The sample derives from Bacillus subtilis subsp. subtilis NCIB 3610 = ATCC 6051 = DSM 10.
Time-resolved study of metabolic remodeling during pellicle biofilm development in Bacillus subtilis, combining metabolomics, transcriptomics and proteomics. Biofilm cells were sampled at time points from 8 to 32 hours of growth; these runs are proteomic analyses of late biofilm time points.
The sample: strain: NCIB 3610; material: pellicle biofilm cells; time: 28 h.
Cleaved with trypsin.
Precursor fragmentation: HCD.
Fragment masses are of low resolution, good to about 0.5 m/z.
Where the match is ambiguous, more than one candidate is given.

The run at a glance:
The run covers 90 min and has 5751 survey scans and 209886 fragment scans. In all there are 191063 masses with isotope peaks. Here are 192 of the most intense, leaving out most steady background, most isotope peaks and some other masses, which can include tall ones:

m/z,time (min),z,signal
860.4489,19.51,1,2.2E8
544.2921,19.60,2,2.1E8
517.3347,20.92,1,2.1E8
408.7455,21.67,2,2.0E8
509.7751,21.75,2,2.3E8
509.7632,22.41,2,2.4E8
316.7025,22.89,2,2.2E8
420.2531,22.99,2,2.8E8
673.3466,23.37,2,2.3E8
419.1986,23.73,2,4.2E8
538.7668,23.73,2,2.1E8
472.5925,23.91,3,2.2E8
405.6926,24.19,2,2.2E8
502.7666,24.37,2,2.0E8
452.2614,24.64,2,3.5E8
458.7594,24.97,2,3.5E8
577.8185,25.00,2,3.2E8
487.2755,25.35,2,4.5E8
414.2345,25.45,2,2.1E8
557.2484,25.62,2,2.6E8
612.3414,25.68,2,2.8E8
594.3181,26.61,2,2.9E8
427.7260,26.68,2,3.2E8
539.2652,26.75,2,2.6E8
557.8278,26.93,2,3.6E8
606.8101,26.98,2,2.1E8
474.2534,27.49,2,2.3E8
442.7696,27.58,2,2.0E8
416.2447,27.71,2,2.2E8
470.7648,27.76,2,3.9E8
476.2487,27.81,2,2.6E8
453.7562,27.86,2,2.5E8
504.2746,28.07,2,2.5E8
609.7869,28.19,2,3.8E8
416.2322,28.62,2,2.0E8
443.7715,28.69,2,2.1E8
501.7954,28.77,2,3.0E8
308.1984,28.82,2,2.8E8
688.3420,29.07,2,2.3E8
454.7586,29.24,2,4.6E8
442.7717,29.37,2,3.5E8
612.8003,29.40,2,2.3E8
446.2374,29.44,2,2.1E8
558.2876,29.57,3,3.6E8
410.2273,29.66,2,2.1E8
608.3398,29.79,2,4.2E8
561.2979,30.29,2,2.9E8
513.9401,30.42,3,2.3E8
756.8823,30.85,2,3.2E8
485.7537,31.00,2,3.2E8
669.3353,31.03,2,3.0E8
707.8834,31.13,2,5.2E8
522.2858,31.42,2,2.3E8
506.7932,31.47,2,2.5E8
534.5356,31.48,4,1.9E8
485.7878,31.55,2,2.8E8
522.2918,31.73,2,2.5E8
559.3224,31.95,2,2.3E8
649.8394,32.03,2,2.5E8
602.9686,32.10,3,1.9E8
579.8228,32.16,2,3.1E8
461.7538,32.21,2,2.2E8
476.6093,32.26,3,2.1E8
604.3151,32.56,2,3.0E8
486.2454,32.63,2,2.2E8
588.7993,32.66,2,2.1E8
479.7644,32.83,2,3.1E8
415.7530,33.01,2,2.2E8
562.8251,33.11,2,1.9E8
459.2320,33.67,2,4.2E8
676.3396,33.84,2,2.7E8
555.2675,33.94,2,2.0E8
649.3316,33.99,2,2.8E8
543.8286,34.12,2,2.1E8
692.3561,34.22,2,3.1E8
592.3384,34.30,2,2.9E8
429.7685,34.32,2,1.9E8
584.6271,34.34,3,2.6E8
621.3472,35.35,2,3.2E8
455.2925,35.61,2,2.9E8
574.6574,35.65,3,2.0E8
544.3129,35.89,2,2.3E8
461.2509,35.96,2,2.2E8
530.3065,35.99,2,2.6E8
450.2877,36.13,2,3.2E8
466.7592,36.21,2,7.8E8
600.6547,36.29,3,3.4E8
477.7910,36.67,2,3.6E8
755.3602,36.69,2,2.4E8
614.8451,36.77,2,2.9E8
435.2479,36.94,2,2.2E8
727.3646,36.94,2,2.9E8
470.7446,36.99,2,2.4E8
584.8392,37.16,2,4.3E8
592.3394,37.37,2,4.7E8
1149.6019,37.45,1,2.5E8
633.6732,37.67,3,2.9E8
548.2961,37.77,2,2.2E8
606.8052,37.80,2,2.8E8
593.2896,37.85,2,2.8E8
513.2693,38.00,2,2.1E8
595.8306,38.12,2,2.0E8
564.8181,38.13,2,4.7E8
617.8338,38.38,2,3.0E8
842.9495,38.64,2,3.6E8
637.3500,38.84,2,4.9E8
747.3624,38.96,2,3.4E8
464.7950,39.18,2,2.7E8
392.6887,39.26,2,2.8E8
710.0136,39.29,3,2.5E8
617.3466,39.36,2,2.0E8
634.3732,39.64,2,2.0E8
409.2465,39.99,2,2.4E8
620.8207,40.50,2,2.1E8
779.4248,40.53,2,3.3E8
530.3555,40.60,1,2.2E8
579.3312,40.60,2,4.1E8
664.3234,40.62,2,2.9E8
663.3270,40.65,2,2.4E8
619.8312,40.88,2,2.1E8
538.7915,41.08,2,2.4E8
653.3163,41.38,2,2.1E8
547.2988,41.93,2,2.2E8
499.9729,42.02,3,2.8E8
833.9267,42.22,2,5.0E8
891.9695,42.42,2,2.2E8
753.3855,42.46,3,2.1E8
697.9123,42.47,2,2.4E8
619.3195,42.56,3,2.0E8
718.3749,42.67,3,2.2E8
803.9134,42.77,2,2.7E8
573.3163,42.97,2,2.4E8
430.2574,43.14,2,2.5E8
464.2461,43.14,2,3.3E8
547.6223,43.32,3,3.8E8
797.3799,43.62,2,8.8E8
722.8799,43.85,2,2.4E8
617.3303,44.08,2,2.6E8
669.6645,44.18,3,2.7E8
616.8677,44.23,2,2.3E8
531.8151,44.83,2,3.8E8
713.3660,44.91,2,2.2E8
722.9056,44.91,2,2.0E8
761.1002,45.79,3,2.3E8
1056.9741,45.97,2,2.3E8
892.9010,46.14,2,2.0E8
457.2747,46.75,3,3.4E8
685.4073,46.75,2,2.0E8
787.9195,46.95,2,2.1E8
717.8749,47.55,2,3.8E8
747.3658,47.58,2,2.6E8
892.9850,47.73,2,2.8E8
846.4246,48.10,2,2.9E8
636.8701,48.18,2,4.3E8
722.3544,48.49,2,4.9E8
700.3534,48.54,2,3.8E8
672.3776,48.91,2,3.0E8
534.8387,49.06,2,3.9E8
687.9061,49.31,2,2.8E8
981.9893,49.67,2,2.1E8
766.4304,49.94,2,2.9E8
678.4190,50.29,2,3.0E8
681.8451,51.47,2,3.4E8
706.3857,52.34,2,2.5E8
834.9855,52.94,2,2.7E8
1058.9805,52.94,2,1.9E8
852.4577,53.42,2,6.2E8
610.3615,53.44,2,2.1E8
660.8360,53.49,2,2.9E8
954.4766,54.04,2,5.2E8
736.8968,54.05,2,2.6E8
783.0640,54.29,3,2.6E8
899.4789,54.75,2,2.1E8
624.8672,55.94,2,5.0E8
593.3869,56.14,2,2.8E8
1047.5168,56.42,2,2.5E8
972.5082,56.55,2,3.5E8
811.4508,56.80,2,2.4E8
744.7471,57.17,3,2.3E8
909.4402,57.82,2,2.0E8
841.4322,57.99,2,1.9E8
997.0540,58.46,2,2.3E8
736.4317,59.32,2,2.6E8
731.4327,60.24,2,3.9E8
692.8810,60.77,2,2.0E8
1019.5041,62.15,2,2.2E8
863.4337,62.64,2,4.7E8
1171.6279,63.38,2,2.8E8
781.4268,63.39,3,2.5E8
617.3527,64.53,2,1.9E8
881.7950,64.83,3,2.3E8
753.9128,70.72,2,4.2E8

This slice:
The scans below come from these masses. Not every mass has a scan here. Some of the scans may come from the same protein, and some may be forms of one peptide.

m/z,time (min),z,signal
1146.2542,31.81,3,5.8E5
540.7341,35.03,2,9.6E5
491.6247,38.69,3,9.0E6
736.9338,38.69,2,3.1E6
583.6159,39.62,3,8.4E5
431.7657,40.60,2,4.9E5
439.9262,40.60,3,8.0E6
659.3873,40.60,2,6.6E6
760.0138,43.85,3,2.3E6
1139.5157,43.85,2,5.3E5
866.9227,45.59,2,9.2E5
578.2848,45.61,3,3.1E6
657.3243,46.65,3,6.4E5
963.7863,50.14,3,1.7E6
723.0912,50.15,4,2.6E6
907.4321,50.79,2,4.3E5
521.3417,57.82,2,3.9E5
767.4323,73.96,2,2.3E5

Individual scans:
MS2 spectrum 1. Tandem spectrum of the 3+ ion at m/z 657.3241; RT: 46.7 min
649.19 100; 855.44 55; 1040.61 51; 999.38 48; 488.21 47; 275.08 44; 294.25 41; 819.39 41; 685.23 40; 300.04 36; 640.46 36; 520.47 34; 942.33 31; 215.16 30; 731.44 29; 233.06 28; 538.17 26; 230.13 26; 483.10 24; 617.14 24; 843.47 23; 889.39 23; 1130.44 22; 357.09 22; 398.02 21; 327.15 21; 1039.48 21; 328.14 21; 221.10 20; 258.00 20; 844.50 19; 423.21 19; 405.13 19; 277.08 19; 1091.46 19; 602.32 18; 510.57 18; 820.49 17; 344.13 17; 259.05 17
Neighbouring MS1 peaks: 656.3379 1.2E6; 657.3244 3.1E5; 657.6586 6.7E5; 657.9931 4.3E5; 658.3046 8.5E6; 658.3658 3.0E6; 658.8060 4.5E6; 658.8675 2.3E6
Proposed peptide: EMTFEEIASITTENAKR - 0.90
Peak assignments:
233.06	a2
344.13	b3-H2O
357.09	y3-NH3
488.21	y4
510.57	y9(2+) or b9-H2O(2+)
602.32	y11(2+)
617.14	y5
731.44	y13(2+)
819.39	y7
820.49	y7 13C
855.44	y15(2+)
889.39	b16-H2O(2+)

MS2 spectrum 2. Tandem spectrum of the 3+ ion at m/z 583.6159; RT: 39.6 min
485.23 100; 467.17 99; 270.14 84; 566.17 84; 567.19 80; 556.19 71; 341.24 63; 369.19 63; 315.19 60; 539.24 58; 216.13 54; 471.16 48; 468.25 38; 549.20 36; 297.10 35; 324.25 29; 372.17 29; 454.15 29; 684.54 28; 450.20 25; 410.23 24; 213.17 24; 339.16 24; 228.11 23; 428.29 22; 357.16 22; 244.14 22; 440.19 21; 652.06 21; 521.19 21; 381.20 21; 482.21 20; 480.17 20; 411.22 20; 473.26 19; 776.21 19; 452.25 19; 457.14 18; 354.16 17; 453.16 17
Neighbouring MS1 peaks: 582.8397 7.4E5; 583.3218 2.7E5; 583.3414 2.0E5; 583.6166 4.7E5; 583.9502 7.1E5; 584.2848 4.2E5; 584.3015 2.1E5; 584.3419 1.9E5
Proposed peptide: VVAIGEM(ox)GLDYHWDK - 0.60
Peak assignments:
244.14	y2-H2O
270.14	b3
440.19	b5
776.21	y13(2+)

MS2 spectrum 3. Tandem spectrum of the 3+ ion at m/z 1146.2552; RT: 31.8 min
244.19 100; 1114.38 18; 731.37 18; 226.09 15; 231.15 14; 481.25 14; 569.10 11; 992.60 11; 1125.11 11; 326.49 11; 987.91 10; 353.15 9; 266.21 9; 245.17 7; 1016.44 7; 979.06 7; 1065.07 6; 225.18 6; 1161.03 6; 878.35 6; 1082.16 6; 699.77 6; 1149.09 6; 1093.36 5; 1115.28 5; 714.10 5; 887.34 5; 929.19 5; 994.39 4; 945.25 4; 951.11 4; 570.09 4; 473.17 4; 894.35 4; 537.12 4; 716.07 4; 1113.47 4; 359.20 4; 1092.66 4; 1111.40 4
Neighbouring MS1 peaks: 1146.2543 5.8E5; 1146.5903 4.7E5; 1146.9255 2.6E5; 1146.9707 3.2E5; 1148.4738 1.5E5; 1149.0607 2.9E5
Proposed peptide: unassigned

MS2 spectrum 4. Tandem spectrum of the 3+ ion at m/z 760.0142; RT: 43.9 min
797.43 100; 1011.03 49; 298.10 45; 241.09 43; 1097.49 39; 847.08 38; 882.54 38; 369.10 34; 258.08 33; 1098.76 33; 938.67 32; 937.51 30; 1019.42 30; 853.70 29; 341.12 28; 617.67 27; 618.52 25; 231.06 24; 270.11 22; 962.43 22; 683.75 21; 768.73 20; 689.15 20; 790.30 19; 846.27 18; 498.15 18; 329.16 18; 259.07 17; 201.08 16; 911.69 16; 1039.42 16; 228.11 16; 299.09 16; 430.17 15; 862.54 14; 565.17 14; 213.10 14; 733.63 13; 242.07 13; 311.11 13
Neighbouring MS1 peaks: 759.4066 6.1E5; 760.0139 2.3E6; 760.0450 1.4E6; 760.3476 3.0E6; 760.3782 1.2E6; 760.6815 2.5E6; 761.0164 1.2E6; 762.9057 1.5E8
Proposed peptide: EEGAEAVGGIMHC(cam)FTGSAEVAR - 0.90
Peak assignments:
228.11	y2-H2O
231.06	a2
241.09	b2-H2O
298.10	b3-H2O
369.10	b4-H2O
498.15	b5-H2O
617.67	y11(2+)
683.75	y12(2+)
689.15	y7
768.73	y14(2+)
790.30	y8
846.27	y16(2+)
937.51	y9
1097.49	y10

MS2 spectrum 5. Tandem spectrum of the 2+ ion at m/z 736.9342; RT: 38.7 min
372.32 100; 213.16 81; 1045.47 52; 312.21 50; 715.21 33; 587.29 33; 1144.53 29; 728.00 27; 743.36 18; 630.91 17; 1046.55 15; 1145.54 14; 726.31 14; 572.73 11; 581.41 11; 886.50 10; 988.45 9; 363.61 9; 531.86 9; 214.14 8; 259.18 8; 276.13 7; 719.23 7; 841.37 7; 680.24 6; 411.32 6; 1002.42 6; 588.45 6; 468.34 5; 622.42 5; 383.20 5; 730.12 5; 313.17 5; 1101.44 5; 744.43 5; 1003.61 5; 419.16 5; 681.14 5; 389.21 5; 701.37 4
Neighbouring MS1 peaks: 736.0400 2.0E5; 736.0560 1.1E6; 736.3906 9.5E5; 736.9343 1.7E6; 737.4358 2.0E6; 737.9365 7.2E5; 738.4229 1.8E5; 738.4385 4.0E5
Proposed peptide: IVVVGFDRPTITR - 0.99
Peak assignments:
213.16	b2
259.18	y2-NH3
276.13	y2
312.21	b3
372.32	y6(2+)
383.20	a4
389.21	y3
411.32	b4
468.34	b5
531.86	y9(2+)
581.41	y10(2+)
587.29	y5
588.45	y5 13C
630.91	y11(2+)
726.31	y6-NH3
728.00	p-H2O(2+)
743.36	y6
744.43	y6 13C
841.37	y7-NH3
886.50	b8
988.45	y8-NH3
1144.53	y10-NH3
1145.54	y10-NH3 13C

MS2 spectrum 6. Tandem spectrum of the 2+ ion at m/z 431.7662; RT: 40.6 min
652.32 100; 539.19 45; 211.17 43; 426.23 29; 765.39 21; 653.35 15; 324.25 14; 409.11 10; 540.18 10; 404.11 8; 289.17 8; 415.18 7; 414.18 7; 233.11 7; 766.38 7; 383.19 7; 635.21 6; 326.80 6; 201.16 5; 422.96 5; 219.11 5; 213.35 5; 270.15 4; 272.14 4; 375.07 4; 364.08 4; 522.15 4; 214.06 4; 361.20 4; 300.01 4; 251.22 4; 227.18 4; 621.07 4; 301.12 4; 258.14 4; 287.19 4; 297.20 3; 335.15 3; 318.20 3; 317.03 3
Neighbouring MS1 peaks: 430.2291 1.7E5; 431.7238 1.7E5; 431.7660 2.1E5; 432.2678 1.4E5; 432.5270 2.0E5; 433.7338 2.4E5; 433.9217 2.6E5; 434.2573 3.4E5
Proposed peptide: PIIIHNR - 0.99
Peak assignments:
211.17	b2
270.15	y4(2+)
272.14	y2-NH3
289.17	y2
324.25	b3
326.80	y5(2+)
409.11	y3-NH3
426.23	y3
539.19	y4
540.18	y4 13C
652.32	y5
653.35	y5 13C
765.39	y6
766.38	y6 13C

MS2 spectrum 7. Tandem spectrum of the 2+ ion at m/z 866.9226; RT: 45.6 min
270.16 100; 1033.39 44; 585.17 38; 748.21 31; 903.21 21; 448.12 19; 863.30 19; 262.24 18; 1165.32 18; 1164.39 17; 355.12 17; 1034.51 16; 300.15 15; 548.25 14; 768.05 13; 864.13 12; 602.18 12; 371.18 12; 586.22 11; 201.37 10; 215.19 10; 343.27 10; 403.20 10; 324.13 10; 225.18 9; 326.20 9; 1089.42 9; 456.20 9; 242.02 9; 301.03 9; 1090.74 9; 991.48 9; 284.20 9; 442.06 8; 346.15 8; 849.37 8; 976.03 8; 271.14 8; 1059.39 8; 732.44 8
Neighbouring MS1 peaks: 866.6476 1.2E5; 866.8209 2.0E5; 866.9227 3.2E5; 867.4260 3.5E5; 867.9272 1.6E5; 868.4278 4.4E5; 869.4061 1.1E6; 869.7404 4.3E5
Proposed peptide: VVAIGEMGLDYHWDK - 0.99
Peak assignments:
242.02	a3
270.16	b3
355.12	a4
448.12	y3
585.17	y4
586.22	y4 13C
732.44	y12(2+)
748.21	y5
768.05	y13(2+)
863.30	y6
864.13	y6 13C
1033.39	y8
1034.51	y8 13C
1164.39	y9

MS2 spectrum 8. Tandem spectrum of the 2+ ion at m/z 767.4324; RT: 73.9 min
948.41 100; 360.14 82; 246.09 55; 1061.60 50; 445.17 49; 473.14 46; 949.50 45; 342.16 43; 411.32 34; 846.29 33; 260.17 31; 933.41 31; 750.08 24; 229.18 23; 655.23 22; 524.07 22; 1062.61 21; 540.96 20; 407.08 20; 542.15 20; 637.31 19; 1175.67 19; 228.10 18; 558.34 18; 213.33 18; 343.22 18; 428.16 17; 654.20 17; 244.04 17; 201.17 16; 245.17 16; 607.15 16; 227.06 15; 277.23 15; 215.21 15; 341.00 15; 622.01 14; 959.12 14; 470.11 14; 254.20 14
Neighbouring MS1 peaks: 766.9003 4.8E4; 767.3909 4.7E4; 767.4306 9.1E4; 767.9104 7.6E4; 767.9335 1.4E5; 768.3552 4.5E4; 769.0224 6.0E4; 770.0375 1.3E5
Proposed peptide: MNNIIPIMSLLFK - 0.99
Peak assignments:
228.10	b2-H2O
229.18	b2-NH3
246.09	b2
277.23	y2-NH3
342.16	b3-H2O
360.14	b3
407.08	y3
445.17	a4
473.14	b4
558.34	a5
607.15	y5
948.41	y8
949.50	y8 13C
1061.60	y9
1062.61	y9 13C

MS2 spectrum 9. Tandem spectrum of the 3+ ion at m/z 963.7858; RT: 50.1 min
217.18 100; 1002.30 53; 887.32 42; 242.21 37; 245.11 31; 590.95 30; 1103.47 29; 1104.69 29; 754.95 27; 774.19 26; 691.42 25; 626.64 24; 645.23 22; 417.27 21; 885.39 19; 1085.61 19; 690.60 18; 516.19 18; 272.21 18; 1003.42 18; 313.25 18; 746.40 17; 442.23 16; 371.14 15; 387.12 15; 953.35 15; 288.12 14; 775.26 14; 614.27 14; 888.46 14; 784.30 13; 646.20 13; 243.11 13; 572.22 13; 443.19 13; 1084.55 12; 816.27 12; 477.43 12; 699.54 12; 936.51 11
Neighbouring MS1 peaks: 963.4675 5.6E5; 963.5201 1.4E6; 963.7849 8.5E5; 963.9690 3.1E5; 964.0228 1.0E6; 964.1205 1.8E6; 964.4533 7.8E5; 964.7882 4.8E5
Proposed peptide: MLFDTHAHLNAEQYDTDLEEVIER - 0.99
Peak assignments:
217.18	a2
245.11	b2
417.27	y3
477.43	b8(2+)
516.19	y4
590.95	b10(2+)
645.23	y5
690.60	b12(2+)
754.95	b13(2+)
774.19	y6
775.26	y6 13C
816.27	b7
887.32	y7
888.46	y7 13C
953.35	b8
1002.30	y8
1003.42	y8 13C
1103.47	y9

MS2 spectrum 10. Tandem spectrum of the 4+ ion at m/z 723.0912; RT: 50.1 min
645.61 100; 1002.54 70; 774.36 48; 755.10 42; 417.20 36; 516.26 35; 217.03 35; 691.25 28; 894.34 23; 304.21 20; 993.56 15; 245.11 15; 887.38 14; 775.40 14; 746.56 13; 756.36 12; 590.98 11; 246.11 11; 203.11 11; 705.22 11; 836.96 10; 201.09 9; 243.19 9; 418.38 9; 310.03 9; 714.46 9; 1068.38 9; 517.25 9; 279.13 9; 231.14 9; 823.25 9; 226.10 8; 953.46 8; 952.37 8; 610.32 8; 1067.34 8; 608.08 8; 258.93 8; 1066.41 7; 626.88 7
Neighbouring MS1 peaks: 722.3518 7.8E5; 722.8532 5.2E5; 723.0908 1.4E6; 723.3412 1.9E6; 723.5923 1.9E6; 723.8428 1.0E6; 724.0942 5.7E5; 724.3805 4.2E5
Same neutral mass as scan 9, in a different charge state and at about the same time. The peaks in common include that scan's b2, b8, b10(2+), y3, y4, y6, y7 and y8.
Proposed peptide: MLFDTHAHLNAEQYDTDLEEVIER - 0.99
Peak assignments:
217.03	a2
245.11	b2
258.93	y4(2+)
304.21	y2
417.20	y3
418.38	y3 13C
516.26	y4
517.25	y4 13C
590.98	b10(2+)
608.08	b5
691.25	b12(2+) or y11(2+)
755.10	b13(2+) or y12(2+)
756.36	y6-H2O
774.36	y6
775.40	y6 13C
887.38	y7
894.34	b15(2+)
953.46	b8
1002.54	y8
1066.41	b9

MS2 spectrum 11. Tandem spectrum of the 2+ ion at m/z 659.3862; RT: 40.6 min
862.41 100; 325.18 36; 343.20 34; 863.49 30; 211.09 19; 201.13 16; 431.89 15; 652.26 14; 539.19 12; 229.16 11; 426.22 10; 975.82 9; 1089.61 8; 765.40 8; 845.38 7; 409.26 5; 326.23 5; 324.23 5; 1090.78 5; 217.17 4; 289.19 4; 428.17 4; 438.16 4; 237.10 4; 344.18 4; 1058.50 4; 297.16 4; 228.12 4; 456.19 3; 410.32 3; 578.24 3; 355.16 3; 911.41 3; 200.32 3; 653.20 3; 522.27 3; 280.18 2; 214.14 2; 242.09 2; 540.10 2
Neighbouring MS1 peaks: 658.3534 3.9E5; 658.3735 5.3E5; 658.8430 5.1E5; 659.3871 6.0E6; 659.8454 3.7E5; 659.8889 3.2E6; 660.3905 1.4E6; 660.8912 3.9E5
Against scan 6, the neutral mass is about 455.24 Da heavier. The two peak together, so the shorter may have broken off the longer in the ion source. Recurring here: scan 6's y2, y3, y4, y5 and y6.
Proposed peptide: EVNLPIIIHNR - 0.99
Peak assignments:
201.13	a2
211.09	b2-H2O
229.16	b2
289.19	y2
325.18	b3-H2O
343.20	b3
409.26	y3-NH3
426.22	y3
428.17	a4
431.89	y7(2+)
438.16	b4-H2O
456.19	b4
522.27	y4-NH3
539.19	y4
540.10	y4 13C
652.26	y5
653.20	y5 13C
765.40	y6
845.38	y7-NH3
862.41	y7
863.49	y7 13C
975.82	y8
1089.61	y9
1090.78	y9 13C

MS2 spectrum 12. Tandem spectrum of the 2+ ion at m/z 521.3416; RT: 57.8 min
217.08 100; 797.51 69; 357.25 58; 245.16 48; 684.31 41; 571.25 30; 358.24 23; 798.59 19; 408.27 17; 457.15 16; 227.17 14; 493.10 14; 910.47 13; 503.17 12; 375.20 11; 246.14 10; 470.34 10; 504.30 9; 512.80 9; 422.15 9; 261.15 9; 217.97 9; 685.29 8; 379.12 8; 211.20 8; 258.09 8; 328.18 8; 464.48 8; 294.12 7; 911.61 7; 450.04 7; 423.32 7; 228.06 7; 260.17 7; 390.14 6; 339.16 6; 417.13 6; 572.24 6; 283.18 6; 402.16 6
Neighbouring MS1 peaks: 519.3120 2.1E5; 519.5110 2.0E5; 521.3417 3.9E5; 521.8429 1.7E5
Proposed peptide: MLLITLPIK - 0.99
Peak assignments:
217.08	a2
227.17	b2-H2O
245.16	b2
260.17	y2
339.16	y3-H2O
357.25	y3
470.34	y4
571.25	y5
684.31	y6
797.51	y7
798.59	y7 13C
910.47	y8
911.61	y8 13C

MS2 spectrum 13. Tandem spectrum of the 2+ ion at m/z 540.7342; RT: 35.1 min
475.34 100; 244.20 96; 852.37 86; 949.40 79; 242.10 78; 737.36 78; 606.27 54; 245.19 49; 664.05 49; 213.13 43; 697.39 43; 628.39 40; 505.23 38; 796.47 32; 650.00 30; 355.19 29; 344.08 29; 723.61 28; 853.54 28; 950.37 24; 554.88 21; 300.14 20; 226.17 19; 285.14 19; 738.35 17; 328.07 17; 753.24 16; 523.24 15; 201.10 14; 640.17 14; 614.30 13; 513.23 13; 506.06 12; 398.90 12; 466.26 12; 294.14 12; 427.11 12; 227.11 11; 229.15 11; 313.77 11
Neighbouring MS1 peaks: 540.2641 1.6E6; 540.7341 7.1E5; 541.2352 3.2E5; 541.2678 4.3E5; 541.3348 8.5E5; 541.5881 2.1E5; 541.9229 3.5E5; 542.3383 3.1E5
Proposed peptide: MPDMTGWSR - 0.99
Peak assignments:
201.10	a2
229.15	b2
344.08	b3
475.34	y8(2+)
505.23	y4
506.06	y4 13C
606.27	y5
737.36	y6
738.35	y6 13C
852.37	y7
853.54	y7 13C
949.40	y8
950.37	y8 13C

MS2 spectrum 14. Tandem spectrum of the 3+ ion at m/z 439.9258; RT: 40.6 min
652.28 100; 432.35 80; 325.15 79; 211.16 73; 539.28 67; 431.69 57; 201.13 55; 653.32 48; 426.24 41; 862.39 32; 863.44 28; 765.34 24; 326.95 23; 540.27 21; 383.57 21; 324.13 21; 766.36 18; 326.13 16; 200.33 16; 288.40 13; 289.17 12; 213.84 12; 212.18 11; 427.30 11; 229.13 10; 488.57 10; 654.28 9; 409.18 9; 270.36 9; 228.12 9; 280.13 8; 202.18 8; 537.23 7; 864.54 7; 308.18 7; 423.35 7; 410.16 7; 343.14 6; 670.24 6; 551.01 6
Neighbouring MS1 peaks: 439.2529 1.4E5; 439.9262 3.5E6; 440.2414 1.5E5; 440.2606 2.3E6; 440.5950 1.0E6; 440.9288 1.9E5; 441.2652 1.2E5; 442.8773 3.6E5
Same neutral mass as scan 11, at another charge and at about the same time. The peaks in common include that scan's b3, y2, y3, y4, y5, y6, y7 and y7(2+).
Proposed peptide: EVNLPIIIHNR - 0.99
Peak assignments:
201.13	a2
211.16	b2-H2O
213.84	y3(2+)
229.13	b2
270.36	y4(2+)
288.40	y7(3+)
289.17	y2
325.15	b3-H2O or b6-H2O(2+)
326.95	y5(2+)
343.14	b3
383.57	y6(2+)
409.18	y3-NH3
426.24	y3
427.30	y3 13C
431.69	y7(2+)
488.57	y8(2+)
539.28	y4
540.27	y4 13C
652.28	y5
653.32	y5 13C
765.34	y6
862.39	y7

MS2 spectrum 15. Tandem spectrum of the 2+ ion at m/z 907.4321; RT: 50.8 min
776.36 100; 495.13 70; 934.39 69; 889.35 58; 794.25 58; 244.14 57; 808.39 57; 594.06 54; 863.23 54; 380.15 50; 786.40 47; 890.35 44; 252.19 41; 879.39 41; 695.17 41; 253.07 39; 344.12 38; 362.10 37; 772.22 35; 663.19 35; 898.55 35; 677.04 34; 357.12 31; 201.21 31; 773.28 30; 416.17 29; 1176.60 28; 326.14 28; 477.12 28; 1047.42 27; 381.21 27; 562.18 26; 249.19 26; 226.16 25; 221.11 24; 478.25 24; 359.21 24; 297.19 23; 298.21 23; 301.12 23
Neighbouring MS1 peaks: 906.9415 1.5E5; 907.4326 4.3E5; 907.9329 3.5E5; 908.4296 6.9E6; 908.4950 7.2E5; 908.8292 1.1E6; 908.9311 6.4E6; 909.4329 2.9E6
Proposed peptide: EMTFEEIASITTENAK - 0.99
Peak assignments:
344.12	b3-H2O
362.10	b3
562.18	y5
663.19	y6
776.36	y7
863.23	y8
898.55	p-H2O(2+)
934.39	y9
1047.42	y10
1176.60	y11

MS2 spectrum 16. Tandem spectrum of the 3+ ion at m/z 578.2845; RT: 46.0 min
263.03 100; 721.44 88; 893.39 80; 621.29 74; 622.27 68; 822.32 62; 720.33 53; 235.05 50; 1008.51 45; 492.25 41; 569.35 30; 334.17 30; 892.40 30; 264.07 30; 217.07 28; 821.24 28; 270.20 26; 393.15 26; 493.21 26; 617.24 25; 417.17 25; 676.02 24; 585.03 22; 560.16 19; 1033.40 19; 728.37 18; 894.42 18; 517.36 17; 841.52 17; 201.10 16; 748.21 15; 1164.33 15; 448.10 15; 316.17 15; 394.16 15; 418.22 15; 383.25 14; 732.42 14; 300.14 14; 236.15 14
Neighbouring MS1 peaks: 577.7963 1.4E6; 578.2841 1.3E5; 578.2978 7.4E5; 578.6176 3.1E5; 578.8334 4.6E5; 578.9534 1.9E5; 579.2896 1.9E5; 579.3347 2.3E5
The same neutral mass as scan 7, at another charge and at about the same time. The peaks in common include that scan's b3, y3, y4, y5, y8, y9 and y12(2+).
Proposed peptide: VVAIGEMGLDYHWDK - 0.90
Peak assignments:
270.20	b3
383.25	b4
448.10	y3
517.36	y8(2+)
569.35	b6
585.03	y4
676.02	y11(2+)
732.42	y12(2+)
748.21	y5
1033.40	y8
1164.33	y9

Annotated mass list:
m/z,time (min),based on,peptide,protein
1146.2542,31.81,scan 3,no label,-
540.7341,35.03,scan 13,MPDMTGWSR,pbpB
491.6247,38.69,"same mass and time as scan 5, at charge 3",IVVVGFDRPTITR,yabD
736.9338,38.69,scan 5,IVVVGFDRPTITR,yabD
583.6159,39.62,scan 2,VVAIGEM(ox)GLDYHWDK (uncertain),"yabD, if the peptide is right"
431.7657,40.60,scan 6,PIIIHNR,yabD
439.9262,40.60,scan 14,EVNLPIIIHNR,yabD
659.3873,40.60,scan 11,EVNLPIIIHNR,yabD
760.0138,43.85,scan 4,EEGAEAVGGIMHC(cam)FTGSAEVAR,yabD
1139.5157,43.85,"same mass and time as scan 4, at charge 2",EEGAEAVGGIMHC(cam)FTGSAEVAR,yabD
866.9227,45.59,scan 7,VVAIGEMGLDYHWDK,yabD
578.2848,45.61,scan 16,VVAIGEMGLDYHWDK,yabD
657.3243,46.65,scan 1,EMTFEEIASITTENAKR,yabD
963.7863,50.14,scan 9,MLFDTHAHLNAEQYDTDLEEVIER,yabD
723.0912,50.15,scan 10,MLFDTHAHLNAEQYDTDLEEVIER,yabD
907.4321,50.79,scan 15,EMTFEEIASITTENAK,yabD
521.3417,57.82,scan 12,MLLITLPIK,albD
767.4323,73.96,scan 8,MNNIIPIMSLLFK,albD

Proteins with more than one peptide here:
- Scans 1, 4, 5, 6, 7, 9, 10, 11, 14, 15 and 16: 8 peptides of Uncharacterized metal-dependent hydrolase YabD (yabD, P37545). These scans cover residues 1-24, 33-45, 87-101, 120-130, 142-163 and 234-250 of its 255 residues. Scan 2 may belong here too.
- Scans 8 and 12: 2 peptides of Antilisterial bacteriocin subtilosin biosynthesis protein AlbD (albD, P71008). These scans cover residues 1-13 and 296-304 of its 436 residues.